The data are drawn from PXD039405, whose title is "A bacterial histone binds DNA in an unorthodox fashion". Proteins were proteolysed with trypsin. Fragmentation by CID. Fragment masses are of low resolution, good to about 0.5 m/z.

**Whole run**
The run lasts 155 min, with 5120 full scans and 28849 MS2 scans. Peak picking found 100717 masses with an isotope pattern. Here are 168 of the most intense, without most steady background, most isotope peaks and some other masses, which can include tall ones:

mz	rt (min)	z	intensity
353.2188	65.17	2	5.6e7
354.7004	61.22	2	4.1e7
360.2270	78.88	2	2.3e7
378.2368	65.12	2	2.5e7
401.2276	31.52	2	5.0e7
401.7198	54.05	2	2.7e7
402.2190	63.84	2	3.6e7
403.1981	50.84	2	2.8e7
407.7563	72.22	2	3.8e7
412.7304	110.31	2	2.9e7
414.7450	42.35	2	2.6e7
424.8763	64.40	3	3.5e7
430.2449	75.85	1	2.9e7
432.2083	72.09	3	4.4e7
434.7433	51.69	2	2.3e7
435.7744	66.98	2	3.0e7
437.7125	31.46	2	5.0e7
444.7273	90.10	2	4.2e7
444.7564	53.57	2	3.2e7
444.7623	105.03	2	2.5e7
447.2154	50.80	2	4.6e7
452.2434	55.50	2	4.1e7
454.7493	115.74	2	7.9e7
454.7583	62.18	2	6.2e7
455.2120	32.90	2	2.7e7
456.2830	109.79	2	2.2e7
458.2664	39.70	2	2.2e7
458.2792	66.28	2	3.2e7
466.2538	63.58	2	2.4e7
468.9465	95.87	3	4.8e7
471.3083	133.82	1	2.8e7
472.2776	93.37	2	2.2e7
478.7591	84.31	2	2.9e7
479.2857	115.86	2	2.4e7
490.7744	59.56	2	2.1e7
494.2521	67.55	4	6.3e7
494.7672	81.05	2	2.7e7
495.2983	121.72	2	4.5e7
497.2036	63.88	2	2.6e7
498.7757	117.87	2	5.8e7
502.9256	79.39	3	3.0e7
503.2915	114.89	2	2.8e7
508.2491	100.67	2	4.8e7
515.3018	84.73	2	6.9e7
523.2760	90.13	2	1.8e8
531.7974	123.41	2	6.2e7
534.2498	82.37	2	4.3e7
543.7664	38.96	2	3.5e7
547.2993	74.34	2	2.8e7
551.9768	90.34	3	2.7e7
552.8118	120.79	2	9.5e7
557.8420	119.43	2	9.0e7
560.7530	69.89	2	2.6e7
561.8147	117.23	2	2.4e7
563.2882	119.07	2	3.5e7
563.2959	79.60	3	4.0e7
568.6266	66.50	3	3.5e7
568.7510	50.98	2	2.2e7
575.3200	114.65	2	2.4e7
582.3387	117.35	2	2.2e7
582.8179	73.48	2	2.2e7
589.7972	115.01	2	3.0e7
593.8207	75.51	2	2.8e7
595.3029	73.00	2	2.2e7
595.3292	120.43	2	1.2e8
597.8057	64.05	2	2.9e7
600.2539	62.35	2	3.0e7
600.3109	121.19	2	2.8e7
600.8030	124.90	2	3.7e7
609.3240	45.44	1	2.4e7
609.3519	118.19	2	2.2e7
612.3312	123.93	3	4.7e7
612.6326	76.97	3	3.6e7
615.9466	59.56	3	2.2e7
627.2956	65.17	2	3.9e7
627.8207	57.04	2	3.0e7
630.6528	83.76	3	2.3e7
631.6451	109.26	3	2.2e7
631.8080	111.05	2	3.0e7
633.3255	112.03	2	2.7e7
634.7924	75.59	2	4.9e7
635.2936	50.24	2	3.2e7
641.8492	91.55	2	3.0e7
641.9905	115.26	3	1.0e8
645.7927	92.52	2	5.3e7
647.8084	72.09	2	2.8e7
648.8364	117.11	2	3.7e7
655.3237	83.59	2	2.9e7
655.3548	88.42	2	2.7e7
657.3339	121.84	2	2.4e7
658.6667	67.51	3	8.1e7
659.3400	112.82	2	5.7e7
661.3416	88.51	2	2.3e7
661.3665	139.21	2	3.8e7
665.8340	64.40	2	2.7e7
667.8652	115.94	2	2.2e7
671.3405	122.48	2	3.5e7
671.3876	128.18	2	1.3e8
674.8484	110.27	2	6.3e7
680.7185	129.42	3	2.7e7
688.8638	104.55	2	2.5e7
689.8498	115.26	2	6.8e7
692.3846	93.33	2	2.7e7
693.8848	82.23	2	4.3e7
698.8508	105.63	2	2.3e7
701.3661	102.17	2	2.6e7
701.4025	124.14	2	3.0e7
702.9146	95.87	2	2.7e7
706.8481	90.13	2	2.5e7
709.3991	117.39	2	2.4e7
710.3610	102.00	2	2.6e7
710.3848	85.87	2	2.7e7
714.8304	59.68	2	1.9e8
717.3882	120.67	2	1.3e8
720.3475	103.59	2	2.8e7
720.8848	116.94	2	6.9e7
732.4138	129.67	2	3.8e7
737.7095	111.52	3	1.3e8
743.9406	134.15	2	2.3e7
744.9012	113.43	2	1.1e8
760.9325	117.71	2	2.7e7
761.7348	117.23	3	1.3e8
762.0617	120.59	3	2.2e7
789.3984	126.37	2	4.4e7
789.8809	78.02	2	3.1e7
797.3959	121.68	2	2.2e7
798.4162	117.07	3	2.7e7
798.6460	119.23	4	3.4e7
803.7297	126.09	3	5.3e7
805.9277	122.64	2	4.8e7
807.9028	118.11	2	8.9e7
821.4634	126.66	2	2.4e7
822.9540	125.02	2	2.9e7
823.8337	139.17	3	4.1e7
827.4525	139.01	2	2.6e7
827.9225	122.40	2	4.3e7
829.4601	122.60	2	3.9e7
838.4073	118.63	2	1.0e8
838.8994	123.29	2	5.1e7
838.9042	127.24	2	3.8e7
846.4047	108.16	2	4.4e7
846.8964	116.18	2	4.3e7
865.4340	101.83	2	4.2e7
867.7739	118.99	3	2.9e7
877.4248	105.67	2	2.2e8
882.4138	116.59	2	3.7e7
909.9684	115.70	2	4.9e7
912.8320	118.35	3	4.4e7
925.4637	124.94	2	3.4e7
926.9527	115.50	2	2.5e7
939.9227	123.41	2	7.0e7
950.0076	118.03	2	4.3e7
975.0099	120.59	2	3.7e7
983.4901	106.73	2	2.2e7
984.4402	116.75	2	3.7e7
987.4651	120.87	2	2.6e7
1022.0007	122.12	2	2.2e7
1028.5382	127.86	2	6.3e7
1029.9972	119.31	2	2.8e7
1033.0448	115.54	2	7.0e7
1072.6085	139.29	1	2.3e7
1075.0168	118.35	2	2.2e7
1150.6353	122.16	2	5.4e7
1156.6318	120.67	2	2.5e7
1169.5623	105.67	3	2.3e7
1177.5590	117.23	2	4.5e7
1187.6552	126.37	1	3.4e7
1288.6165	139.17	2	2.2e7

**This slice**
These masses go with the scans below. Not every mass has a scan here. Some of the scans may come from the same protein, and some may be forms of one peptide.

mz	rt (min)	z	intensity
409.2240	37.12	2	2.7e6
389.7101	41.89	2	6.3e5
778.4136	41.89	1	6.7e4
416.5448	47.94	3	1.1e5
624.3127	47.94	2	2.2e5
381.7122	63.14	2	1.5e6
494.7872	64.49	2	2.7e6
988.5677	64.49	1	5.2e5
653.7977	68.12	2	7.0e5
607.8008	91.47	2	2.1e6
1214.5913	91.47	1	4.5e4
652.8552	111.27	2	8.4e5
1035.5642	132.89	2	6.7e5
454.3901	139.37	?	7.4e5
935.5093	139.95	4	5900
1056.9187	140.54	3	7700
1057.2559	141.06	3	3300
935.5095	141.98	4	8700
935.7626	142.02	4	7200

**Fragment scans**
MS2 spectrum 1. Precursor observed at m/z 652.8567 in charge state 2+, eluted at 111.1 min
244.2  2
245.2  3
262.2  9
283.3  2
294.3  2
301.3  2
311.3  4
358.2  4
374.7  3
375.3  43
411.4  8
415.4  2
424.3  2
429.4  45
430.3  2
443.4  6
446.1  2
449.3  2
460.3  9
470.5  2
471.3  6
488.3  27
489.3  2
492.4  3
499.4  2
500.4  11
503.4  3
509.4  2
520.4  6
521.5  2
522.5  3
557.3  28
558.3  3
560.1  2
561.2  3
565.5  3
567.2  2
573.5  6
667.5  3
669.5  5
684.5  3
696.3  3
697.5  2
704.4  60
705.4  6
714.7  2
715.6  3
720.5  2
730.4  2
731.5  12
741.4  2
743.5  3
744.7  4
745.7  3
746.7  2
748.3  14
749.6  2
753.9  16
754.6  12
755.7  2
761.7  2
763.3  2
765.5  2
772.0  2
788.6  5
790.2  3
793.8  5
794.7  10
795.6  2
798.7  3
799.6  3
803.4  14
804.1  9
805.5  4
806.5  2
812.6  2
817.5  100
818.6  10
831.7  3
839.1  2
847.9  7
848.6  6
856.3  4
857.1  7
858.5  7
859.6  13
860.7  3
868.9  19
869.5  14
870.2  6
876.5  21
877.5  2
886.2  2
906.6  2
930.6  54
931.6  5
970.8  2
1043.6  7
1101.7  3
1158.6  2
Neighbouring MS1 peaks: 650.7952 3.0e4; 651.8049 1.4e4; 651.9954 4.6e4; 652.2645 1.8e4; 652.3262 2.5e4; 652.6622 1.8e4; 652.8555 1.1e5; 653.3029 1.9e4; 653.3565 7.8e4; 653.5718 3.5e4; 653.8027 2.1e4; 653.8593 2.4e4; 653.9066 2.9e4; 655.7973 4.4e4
Candidates, best first:
1) M(ox)NLILFGAPGAGK (confidence 0.99)
From: Adenylate kinase (adk, P61115)
Peak identities:
b2: 262.2
b3-NH3: 358.2
b3: 375.3
y5: 429.4
y5 13C: 430.3
a4: 460.3
b4-NH3: 471.3
b4: 488.3
b4 13C: 489.3
y6: 500.4
y7: 557.3
y7 13C: 558.3
a5: 573.5
y8: 704.4
y8 13C: 705.4
b6-H2O: 730.4
b6-NH3: 731.5
b6: 748.3
b7: 805.5
b7 13C: 806.5
y9: 817.5
y9 13C: 818.6
b8-H2O: 858.5
b8-NH3: 859.6
b8-NH3 13C: 860.7
b8: 876.5
b8 13C: 877.5
y10: 930.6
y10 13C: 931.6
y11: 1043.6
b11: 1101.7
b12: 1158.6

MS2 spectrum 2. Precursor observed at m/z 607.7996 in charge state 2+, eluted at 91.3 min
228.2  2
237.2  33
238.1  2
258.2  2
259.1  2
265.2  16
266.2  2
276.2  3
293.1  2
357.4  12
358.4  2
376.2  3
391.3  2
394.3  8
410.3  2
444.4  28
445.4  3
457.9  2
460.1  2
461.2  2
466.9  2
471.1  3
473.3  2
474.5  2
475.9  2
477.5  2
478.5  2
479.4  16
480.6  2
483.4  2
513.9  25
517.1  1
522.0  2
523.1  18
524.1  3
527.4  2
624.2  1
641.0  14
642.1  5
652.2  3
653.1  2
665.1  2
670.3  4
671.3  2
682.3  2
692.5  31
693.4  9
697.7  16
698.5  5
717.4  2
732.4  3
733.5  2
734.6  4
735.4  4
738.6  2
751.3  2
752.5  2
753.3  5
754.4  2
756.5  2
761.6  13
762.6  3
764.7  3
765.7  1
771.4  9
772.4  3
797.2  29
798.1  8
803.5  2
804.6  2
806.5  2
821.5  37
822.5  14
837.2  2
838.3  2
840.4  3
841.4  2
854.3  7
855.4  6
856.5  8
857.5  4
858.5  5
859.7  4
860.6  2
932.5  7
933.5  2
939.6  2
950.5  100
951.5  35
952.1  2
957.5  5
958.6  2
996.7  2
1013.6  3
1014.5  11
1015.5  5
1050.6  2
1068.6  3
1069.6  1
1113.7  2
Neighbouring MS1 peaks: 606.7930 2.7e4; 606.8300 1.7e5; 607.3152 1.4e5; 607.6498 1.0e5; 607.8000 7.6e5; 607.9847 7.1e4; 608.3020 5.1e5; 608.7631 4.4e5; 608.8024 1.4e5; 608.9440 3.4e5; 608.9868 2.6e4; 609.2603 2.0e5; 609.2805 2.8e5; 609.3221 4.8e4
Candidates, best first:
1) TYEEFTSPLK (confidence 0.99)
From: Adenylate kinase (adk, P61115)
Peak identities:
a2: 237.2
b2: 265.2
y3: 357.4
y3 13C: 358.4
b3-H2O: 376.2
b3: 394.3
y4: 444.4
y4 13C: 445.4
y5-H2O: 527.4
b5-H2O: 652.2
b5-H2O 13C: 653.1
b5: 670.3
b5 13C: 671.3
y6: 692.5
y6 13C: 693.4
b6-H2O: 753.3
b6-H2O 13C: 754.4
b6: 771.4
b6 13C: 772.4
y7-H2O: 803.5
y7: 821.5
y7 13C: 822.5
b7-H2O: 840.4
b7-H2O 13C: 841.4
b7: 858.5
y8-H2O: 932.5
y8: 950.5
y8 13C: 951.5
b9-H2O: 1050.6
b9: 1068.6
b9 13C: 1069.6

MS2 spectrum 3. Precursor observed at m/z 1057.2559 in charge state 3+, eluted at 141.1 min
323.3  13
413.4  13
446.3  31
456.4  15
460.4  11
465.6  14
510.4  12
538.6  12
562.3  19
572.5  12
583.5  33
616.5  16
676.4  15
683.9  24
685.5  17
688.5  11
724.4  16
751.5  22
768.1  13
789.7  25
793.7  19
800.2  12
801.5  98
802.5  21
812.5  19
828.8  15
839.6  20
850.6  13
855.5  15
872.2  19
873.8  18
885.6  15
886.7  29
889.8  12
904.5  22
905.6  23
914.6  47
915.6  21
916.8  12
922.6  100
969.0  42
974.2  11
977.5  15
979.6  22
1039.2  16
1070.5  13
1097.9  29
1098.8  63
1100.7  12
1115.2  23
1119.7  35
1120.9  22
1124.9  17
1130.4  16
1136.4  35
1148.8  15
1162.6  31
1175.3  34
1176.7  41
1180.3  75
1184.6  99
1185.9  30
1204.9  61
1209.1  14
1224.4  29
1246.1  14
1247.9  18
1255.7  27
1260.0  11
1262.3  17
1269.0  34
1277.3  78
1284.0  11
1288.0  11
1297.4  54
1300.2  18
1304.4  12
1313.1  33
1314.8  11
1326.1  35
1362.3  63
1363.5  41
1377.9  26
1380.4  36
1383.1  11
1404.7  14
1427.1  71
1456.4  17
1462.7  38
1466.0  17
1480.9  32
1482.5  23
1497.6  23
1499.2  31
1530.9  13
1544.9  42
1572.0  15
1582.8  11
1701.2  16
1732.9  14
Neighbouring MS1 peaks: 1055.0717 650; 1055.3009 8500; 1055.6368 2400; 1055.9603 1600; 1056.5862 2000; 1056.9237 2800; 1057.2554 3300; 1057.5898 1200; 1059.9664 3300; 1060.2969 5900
Candidates, best first:
1) RIEEIVTVIDDIAFQTNLLALNAAVEAAR selected as M+1 (confidence 0.99)
From: Methyl-accepting transducer domain-containing protein (AZI87_14895, A0A161PPN9)
Peak identities:
y4: 446.3
b4-H2O: 510.4
y6: 616.5
y8: 801.5
y8 13C: 802.5
b15^2: 872.2
y9: 914.6
y9 13C: 915.6
b16^2 or b8-H2O: 922.6
b17^2: 979.6
y11: 1098.8
y21^2: 1115.2
b21^2: 1184.6
b23^2: 1277.3
b24^2: 1313.1
y13: 1326.1
b25^2: 1362.3
b26^2: 1427.1
b27^2: 1462.7

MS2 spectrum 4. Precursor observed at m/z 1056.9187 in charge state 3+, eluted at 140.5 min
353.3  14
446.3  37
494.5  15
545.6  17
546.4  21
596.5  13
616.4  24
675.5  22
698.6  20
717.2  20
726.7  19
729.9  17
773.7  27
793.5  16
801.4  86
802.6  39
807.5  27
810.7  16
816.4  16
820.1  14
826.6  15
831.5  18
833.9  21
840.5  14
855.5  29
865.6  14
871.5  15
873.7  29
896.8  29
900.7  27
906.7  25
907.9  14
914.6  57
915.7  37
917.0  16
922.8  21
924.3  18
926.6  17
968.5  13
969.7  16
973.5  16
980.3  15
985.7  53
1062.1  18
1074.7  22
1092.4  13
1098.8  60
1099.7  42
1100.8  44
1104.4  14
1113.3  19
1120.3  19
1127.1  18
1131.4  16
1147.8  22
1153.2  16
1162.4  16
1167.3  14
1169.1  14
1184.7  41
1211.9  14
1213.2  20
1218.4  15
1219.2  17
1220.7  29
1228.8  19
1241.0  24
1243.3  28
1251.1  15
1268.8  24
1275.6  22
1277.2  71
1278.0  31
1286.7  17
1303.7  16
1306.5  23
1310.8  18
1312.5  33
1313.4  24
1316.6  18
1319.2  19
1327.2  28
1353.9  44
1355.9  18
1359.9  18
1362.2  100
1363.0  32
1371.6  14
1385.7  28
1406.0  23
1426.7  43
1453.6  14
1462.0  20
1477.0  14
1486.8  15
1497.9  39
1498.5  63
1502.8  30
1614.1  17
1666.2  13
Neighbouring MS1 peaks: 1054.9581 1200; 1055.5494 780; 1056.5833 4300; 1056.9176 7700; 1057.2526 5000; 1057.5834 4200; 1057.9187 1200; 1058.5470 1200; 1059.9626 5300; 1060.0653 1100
Candidates, best first:
1) RIEEIVTVIDDIAFQTNLLALNAAVEAAR (confidence 0.90)
2) KIEEIINVIDDIAFQTNLLALNAAVEAAR selected as M+1 (confidence 0.10)
From: Methyl-accepting transducer domain-containing protein (AZI87_14895, A0A161PPN9)
Peak identities (top candidate):
y4: 446.3
y6: 616.4
y8: 801.4
y8 13C: 802.6
y9: 914.6
y9 13C: 915.7
b16^2: 922.8
y10: 985.7
y11: 1098.8
y11 13C: 1099.7
b21^2: 1184.7
y12: 1211.9
b23^2: 1277.2
y25-H2O^2 or b24^2: 1312.5
b25^2: 1362.2
b26^2 or y14: 1426.7
b28^2: 1497.9

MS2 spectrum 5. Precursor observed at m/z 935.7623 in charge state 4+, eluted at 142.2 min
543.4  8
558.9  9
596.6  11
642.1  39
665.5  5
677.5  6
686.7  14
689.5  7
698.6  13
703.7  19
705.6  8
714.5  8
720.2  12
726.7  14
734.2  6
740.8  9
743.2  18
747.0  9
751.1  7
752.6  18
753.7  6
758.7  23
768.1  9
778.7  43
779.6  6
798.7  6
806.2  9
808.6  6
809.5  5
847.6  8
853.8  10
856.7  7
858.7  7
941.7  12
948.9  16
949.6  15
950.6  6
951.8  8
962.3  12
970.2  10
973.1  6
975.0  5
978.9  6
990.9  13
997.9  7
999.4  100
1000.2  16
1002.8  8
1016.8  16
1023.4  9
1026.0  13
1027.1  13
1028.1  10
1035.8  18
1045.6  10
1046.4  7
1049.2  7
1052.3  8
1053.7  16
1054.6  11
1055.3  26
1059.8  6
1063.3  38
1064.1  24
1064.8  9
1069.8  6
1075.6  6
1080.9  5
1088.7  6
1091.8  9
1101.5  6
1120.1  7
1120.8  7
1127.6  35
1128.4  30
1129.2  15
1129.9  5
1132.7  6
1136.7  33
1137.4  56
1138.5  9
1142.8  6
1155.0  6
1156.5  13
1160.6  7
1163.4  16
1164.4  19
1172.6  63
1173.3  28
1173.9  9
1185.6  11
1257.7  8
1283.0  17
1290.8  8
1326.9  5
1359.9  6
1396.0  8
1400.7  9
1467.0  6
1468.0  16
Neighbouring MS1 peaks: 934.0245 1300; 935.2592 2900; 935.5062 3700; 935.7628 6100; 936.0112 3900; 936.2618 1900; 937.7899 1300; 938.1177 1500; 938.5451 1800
Candidates, best first:
1) RIEEIVTVIDDIAFQTNLLALN(deam)AAVEAARAGEQGK (confidence 0.40)
2) RIEEIVTVIDDIAFQTNLLALNAAVEAARAGEQGK selected as M+1 (confidence 0.25)
3) RIEEIVTVIDDIAFQTN(deam)LLALNAAVEAARAGEQGK (confidence 0.10)
4) RIEEIVTVIDDIAFQTNLLALNAAVEAARAGEQ(deam)GK (confidence 0.05)
5) anything else (confidence 0.20)
From: Methyl-accepting transducer domain-containing protein (AZI87_14895, A0A161PPN9), if the peptide is right
Peak identities (top candidate):
y22^3: 758.7
y20^2: 999.4
y10: 1016.8
b9: 1053.7
b9 13C: 1054.6
y21^2: 1063.3
y22^2: 1137.4
y23^2: 1172.6
y13: 1257.7
y27^2: 1400.7
b13: 1468.0

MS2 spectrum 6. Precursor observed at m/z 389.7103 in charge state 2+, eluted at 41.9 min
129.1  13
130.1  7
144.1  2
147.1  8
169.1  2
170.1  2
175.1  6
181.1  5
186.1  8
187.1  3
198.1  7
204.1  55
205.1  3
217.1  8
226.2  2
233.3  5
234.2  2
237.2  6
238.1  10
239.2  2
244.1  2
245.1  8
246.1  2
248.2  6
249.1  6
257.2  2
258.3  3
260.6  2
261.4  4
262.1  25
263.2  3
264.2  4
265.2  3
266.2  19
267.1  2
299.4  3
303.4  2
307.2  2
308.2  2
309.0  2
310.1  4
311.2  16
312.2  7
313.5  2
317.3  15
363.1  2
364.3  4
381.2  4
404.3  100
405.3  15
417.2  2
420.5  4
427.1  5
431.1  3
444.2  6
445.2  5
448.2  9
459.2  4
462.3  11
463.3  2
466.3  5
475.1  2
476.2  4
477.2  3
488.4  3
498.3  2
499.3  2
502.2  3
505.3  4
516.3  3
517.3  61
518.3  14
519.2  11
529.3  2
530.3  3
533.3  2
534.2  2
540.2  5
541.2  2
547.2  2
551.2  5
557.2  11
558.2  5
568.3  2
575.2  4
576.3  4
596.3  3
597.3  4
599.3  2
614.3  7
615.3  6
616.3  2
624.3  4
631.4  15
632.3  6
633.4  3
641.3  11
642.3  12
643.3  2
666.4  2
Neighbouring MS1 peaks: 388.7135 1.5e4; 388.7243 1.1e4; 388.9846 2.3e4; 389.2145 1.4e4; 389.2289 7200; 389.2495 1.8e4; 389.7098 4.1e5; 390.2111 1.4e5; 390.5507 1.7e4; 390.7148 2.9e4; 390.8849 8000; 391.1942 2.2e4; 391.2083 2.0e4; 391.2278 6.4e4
Candidates, best first:
1) M(ox)NLSIGK (confidence 0.99)
From: Adenylate kinase (adk, P61115)
Peak identities:
y1-H2O: 129.1
y1: 147.1
y2-H2O: 186.1
y2: 204.1
b2-NH3: 245.1
b2: 262.1
y3: 317.3
y4: 404.3
y4 13C: 405.3
b4-H2O: 444.2
b4: 462.3
b4 13C: 463.3
y5-H2O: 499.3
y5: 517.3
y5 13C: 518.3
b5-H2O: 557.2
b5-H2O 13C: 558.2
y6: 631.4

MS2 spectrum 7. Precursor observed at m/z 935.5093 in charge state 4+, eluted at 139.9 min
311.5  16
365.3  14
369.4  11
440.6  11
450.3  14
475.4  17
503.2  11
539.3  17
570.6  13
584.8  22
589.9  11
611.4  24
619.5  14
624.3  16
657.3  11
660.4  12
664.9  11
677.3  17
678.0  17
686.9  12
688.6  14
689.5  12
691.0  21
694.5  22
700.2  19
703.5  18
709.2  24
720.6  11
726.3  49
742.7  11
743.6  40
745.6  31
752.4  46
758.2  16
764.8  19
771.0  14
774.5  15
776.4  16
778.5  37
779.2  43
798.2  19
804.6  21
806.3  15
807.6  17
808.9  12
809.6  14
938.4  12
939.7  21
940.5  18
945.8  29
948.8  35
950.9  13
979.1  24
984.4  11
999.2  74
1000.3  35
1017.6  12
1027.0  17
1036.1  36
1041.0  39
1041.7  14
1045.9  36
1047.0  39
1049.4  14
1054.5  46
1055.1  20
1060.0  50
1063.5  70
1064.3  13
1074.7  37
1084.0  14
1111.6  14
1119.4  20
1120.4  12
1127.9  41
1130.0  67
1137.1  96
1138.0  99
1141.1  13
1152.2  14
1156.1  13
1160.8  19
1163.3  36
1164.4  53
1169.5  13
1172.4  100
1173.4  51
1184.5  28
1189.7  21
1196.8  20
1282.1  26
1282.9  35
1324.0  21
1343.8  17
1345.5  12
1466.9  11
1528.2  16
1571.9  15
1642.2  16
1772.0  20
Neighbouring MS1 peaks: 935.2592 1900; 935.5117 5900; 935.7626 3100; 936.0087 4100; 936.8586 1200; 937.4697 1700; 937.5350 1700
Candidates, best first:
1) RIEEIVTVIDDIAFQTNLLALNAAVEAARAGEQGK (confidence 0.45)
2) KIEEIINVIDDIAFQTNLLALNAAVEAARAGEQGK selected as M+1 (confidence 0.45)
From: Methyl-accepting transducer domain-containing protein (AZI87_14895, A0A161PPN9), if the peptide is right
Peak identities (top candidate):
b5-NH3: 624.3
y21^3: 709.2
y7: 745.6
y22^3: 758.2
y16^2: 778.5
y19^2: 948.8
y20^2: 999.2
b18^2: 1036.1
y21^2: 1063.5
b30^3: 1074.7
y23^2: 1172.4
b21^2: 1184.5
y26^2: 1343.8

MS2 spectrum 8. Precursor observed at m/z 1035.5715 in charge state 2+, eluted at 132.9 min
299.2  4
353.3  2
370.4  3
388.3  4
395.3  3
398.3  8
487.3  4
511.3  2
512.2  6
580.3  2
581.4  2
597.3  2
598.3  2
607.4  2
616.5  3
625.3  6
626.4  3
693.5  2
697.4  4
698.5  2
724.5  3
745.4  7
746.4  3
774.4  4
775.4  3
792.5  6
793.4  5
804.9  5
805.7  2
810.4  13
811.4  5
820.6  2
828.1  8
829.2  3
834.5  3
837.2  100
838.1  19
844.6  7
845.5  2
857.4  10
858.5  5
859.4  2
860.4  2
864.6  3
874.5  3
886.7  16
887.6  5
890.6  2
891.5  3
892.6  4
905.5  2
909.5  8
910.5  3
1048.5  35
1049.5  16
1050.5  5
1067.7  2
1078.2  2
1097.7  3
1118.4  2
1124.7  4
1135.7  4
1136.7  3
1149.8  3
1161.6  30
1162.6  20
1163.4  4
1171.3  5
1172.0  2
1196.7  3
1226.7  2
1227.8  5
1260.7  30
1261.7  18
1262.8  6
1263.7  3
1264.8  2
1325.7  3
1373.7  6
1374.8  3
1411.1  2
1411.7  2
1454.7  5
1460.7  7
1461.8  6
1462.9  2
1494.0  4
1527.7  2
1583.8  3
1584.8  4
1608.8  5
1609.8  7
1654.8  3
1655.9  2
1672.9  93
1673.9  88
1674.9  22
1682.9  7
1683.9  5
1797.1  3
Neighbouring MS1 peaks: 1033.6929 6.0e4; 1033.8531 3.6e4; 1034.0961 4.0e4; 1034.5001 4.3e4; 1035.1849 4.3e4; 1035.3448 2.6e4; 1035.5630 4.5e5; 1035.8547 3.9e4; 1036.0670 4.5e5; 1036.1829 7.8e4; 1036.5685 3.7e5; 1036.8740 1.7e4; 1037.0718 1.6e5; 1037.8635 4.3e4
Candidates, best first:
1) GQLVPDSIVIGM(ox)VEEVLQK (confidence 0.90)
From: Adenylate kinase (adk, P61115)
Peak identities:
b3: 299.2
y3: 388.3
b4: 398.3
y4: 487.3
y5: 616.5
b7: 697.4
b7 13C: 698.5
y6: 745.4
y6 13C: 746.4
b8-H2O: 792.5
b8: 810.4
b8 13C: 811.4
y15^2: 837.2
y7: 844.6
y7 13C: 845.5
y16^2: 886.7
b9-H2O: 891.5
b9: 909.5
b9 13C: 910.5
y9: 1048.5
y9 13C: 1049.5
y10: 1161.6
y10 13C: 1162.6
b12: 1226.7
y11: 1260.7
y11 13C: 1261.7
b13: 1325.7
y12: 1373.7
y12 13C: 1374.8
b14: 1454.7
y13: 1460.7
y13 13C: 1461.8
b15: 1583.8
y15: 1672.9
y15 13C: 1673.9
b16: 1682.9
b16 13C: 1683.9

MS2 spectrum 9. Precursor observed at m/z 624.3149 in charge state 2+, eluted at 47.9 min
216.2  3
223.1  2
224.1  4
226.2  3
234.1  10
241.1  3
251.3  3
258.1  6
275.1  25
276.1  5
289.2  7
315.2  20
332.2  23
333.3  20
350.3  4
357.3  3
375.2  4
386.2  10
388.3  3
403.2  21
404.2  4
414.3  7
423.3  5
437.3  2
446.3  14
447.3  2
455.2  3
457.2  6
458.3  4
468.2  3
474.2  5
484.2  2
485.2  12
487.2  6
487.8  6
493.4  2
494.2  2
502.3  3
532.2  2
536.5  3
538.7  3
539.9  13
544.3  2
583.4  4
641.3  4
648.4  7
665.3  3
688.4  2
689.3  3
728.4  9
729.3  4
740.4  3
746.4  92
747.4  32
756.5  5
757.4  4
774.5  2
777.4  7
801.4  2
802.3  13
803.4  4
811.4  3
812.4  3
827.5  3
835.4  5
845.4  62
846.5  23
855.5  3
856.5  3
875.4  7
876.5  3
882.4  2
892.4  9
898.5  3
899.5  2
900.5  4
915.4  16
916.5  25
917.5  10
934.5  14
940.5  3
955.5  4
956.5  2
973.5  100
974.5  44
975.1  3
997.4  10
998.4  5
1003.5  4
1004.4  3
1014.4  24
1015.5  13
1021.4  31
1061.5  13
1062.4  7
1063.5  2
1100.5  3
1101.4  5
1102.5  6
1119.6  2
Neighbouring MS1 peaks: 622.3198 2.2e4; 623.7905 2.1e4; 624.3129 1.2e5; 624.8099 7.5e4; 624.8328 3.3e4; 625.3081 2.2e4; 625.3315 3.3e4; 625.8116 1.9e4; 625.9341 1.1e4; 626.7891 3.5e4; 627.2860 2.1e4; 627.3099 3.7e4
Candidates, best first:
1) NC(cam)GAVYHIVSK (confidence 0.99)
From: Adenylate kinase (adk, P61115)
Peak identities:
y2: 234.1
b2-NH3: 258.1
b2: 275.1
y3-H2O or b3-NH3: 315.2
b3: 332.2
b4-NH3: 386.2
b4: 403.2
b4 13C: 404.2
y4: 446.3
y4 13C: 447.3
b5-H2O: 484.2
b5-NH3: 485.2
b5: 502.3
y5: 583.4
b6: 665.3
y6-H2O: 728.4
y6: 746.4
y6 13C: 747.4
b7: 802.3
b7 13C: 803.4
y7-H2O: 827.5
y7: 845.4
y7 13C: 846.5
b8: 915.4
y8: 916.5
y8 13C: 917.5
y9-H2O: 955.5
y9: 973.5
y9 13C: 974.5
b9-NH3: 997.4
b9-NH3 13C: 998.4
b9: 1014.4
b9 13C: 1015.5
b10: 1101.4

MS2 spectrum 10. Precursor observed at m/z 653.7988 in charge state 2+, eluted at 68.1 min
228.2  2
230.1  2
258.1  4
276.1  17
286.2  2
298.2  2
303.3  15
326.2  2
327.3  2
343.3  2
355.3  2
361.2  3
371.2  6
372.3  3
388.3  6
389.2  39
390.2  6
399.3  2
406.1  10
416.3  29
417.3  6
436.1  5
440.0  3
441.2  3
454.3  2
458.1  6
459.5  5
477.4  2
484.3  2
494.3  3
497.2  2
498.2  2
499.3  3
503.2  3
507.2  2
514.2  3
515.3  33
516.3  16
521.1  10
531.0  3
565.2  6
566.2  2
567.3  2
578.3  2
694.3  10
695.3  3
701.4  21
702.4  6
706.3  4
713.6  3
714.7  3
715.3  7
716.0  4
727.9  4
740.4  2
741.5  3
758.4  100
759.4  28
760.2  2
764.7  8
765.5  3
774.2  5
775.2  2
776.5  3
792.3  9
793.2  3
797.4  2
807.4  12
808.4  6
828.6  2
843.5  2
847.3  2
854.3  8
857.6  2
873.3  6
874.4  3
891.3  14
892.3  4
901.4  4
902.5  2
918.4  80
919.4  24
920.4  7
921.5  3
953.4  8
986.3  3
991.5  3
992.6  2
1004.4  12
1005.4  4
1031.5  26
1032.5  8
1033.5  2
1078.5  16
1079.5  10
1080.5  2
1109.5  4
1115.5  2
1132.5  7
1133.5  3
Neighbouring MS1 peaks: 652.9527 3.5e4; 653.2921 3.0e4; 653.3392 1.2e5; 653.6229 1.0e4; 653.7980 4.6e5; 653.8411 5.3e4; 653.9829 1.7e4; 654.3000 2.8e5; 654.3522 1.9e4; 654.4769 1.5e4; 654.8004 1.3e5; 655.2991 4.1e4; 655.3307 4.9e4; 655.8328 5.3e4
Candidates, best first:
1) C(cam)DLC(cam)GGEVIQR (confidence 0.99)
From: Adenylate kinase (adk, P61115)
Peak identities:
b2-H2O: 258.1
b2: 276.1
y2-NH3: 286.2
y2: 303.3
a3: 361.2
b3: 389.2
b3 13C: 390.2
y3: 416.3
y3 13C: 417.3
y4: 515.3
y4 13C: 516.3
a4: 521.1
y6: 701.4
y6 13C: 702.4
y7-H2O: 740.4
y7-NH3: 741.5
y7: 758.4
y7 13C: 759.4
b7-H2O: 774.2
b7-H2O 13C: 775.2
b7: 792.3
b7 13C: 793.2
b8-H2O: 873.3
b8-H2O 13C: 874.4
b8: 891.3
b8 13C: 892.3
y8-NH3: 901.4
y8-NH3 13C: 902.5
y8: 918.4
y8 13C: 919.4
b9-H2O: 986.3
b9: 1004.4
b9 13C: 1005.4
y9: 1031.5
y9 13C: 1032.5
b10: 1132.5
b10 13C: 1133.5

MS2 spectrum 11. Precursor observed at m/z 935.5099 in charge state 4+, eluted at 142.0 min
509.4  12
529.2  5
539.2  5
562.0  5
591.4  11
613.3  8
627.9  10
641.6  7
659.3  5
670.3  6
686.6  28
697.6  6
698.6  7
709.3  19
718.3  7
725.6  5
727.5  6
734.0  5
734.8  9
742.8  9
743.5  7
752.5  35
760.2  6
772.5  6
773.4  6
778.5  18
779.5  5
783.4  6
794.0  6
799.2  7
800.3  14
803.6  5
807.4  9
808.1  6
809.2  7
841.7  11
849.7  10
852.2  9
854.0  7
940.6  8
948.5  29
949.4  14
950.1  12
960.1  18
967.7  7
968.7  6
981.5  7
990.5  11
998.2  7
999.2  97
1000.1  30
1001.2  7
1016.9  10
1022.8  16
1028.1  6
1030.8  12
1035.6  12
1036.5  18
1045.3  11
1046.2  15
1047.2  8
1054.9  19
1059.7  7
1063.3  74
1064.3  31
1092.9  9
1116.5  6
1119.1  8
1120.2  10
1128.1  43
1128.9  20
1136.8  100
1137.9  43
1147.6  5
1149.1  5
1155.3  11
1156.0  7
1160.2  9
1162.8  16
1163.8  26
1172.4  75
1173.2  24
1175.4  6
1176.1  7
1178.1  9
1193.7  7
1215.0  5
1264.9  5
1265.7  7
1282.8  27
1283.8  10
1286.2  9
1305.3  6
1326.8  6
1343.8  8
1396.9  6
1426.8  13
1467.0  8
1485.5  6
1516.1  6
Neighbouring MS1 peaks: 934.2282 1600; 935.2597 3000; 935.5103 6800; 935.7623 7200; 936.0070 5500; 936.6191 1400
Candidates, best first:
1) RIEEIVTVIDDIAFQTNLLALNAAVEAARAGEQGK (confidence 0.65)
2) KIEEIINVIDDIAFQTNLLALNAAVEAARAGEQGK selected as M+1 (confidence 0.30)
From: Methyl-accepting transducer domain-containing protein (AZI87_14895, A0A161PPN9), if the peptide is right
Peak identities (top candidate):
y14^2: 686.6
y21^3: 709.3
y7-H2O: 727.5
y16^2: 778.5
b8: 940.6
y19^2: 948.5
y20^2: 999.2
b9-H2O: 1035.6
b18^2 or b9-NH3: 1036.5
y21^2: 1063.3
b19^2: 1092.9
b20-H2O^2: 1119.1
b20^2: 1128.1
y22^2: 1136.8
y23^2: 1172.4
b11-H2O: 1265.7
y25^2: 1286.2
y26^2: 1343.8
b12: 1396.9
b26^2: 1426.8

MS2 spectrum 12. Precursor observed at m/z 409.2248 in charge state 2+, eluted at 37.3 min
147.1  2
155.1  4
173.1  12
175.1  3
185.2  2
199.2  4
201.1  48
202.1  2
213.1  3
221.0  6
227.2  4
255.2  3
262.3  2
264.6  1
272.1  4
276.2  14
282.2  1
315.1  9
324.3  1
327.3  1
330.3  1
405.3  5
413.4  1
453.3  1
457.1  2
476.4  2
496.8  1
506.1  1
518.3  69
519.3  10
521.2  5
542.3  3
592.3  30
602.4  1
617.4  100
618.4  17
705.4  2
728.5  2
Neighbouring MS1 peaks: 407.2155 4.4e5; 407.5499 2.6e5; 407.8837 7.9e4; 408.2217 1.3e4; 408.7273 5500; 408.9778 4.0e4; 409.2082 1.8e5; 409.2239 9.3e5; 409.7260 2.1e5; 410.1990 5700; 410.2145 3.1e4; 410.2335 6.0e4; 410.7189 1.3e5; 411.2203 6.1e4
Candidates, best first:
1) AEVIETR (confidence 0.99)
From: Adenylate kinase (adk, P61115)
Peak identities:
a2: 173.1
y1: 175.1
b2: 201.1
a3: 272.1
y2: 276.2
y3: 405.3
y4: 518.3
y4 13C: 519.3
b5: 542.3
y5: 617.4
y5 13C: 618.4
y6-H2O: 728.5

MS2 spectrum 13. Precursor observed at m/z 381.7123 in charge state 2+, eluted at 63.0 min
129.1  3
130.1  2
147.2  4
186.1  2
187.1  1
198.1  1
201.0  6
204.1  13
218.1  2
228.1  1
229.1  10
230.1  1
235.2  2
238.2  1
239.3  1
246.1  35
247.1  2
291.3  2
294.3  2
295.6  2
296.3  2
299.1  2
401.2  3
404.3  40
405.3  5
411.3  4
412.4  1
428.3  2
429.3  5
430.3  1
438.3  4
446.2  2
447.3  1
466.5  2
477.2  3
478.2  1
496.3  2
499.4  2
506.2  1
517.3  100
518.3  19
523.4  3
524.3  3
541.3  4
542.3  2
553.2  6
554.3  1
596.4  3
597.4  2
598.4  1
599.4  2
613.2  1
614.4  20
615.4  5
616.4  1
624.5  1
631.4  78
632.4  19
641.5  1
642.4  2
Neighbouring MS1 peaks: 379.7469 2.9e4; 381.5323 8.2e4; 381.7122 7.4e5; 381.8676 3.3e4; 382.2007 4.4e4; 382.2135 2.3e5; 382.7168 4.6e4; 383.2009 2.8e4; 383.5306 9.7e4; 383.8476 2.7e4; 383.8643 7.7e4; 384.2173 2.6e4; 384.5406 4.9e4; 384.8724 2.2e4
Compared with scan 6, the neutral mass is about 16.00 Da lighter. Shared peaks include scan 6's y1, y2, y4, y5 and y6. Moved by the same mass: that scan's b2 to 246.1.
Candidates, best first:
1) MNLSIGK (confidence 0.99)
From: Adenylate kinase (adk, P61115)
Peak identities:
y1-H2O: 129.1
y1: 147.2
y2-H2O: 186.1
y2: 204.1
b2-NH3: 229.1
b2: 246.1
y4: 404.3
y4 13C: 405.3
b4-NH3: 429.3
b4-NH3 13C: 430.3
y5-H2O: 499.4
y5: 517.3
y5 13C: 518.3
b5-H2O: 541.3
y6-NH3: 614.4
y6-NH3 13C: 615.4
y6: 631.4
y6 13C: 632.4

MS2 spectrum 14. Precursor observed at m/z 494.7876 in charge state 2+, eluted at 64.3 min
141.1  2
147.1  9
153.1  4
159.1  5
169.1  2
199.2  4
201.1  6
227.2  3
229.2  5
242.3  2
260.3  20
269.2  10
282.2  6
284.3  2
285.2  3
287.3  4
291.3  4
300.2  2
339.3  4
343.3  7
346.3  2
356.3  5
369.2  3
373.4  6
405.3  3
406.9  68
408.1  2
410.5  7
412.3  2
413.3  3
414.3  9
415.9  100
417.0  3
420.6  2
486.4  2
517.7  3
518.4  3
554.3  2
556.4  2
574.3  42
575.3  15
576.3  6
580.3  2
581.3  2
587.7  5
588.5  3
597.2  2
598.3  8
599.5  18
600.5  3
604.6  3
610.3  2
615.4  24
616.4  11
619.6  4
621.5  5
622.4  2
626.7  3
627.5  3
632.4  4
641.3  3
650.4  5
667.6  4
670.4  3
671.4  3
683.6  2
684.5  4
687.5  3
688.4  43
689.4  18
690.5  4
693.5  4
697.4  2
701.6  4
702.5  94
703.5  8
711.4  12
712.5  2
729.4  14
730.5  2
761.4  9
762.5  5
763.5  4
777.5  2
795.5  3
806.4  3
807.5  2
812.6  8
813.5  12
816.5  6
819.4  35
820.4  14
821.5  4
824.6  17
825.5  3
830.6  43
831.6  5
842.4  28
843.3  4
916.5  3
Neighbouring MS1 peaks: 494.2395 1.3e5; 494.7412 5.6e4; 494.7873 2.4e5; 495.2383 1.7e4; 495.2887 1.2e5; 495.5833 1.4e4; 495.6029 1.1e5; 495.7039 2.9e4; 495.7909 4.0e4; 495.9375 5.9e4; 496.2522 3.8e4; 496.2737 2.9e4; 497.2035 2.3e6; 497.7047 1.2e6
Candidates, best first:
1) GTQSELLIK (confidence 0.99)
From: Adenylate kinase (adk, P61115)
Peak identities:
b2-H2O: 141.1
y1: 147.1
b2: 159.1
y2: 260.3
b3-H2O: 269.2
y3: 373.4
y7-H2O^2: 406.9
y7^2: 415.9
y4: 486.4
b6-H2O: 598.3
y5: 615.4
b6: 616.4
y6: 702.5
y6 13C: 703.5
b7-H2O: 711.4
b7: 729.4
b7 13C: 730.5
y7-H2O: 812.6
y7-NH3: 813.5
b8-H2O: 824.6
y7: 830.6
y7 13C: 831.6
b8: 842.4
b8 13C: 843.3

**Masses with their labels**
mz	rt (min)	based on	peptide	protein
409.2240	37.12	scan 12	AEVIETR	adk
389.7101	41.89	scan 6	M(ox)NLSIGK	adk
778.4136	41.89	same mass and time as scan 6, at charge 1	M(ox)NLSIGK	adk
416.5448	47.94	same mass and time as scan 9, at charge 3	NC(cam)GAVYHIVSK	adk
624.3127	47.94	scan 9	NC(cam)GAVYHIVSK	adk
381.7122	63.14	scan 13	MNLSIGK	adk
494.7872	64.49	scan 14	GTQSELLIK	adk
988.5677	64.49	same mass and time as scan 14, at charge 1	GTQSELLIK	adk
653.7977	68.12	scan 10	C(cam)DLC(cam)GGEVIQR	adk
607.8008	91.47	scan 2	TYEEFTSPLK	adk
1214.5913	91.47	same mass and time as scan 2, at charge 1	TYEEFTSPLK	adk
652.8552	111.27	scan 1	M(ox)NLILFGAPGAGK	adk
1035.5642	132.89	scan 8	GQLVPDSIVIGM(ox)VEEVLQK	adk
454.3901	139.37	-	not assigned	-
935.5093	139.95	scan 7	RIEEIVTVIDDIAFQTNLLALNAAVEAARAGEQGK (only a guess)	Methyl-accepting transducer domain-containing protein (A0A161PPN9), if the peptide is right
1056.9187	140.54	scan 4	RIEEIVTVIDDIAFQTNLLALNAAVEAAR	Methyl-accepting transducer domain-containing protein (A0A161PPN9)
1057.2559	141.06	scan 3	RIEEIVTVIDDIAFQTNLLALNAAVEAAR selected as M+1	Methyl-accepting transducer domain-containing protein (A0A161PPN9)
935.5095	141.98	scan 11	RIEEIVTVIDDIAFQTNLLALNAAVEAARAGEQGK (uncertain)	Methyl-accepting transducer domain-containing protein (A0A161PPN9), if the peptide is right
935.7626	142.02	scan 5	RIEEIVTVIDDIAFQTNLLALN(deam)AAVEAARAGEQGK (only a guess)	Methyl-accepting transducer domain-containing protein (A0A161PPN9), if the peptide is right

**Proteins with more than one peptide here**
- Scans 1, 2, 6, 8, 9, 10, 12, 13 and 14: 8 peptides of Adenylate kinase (adk, P61115). These scans cover residues 1-22, 56-74, 101-107, 130-140, 148-158, 163-169 and 172-181 of its 211 residues.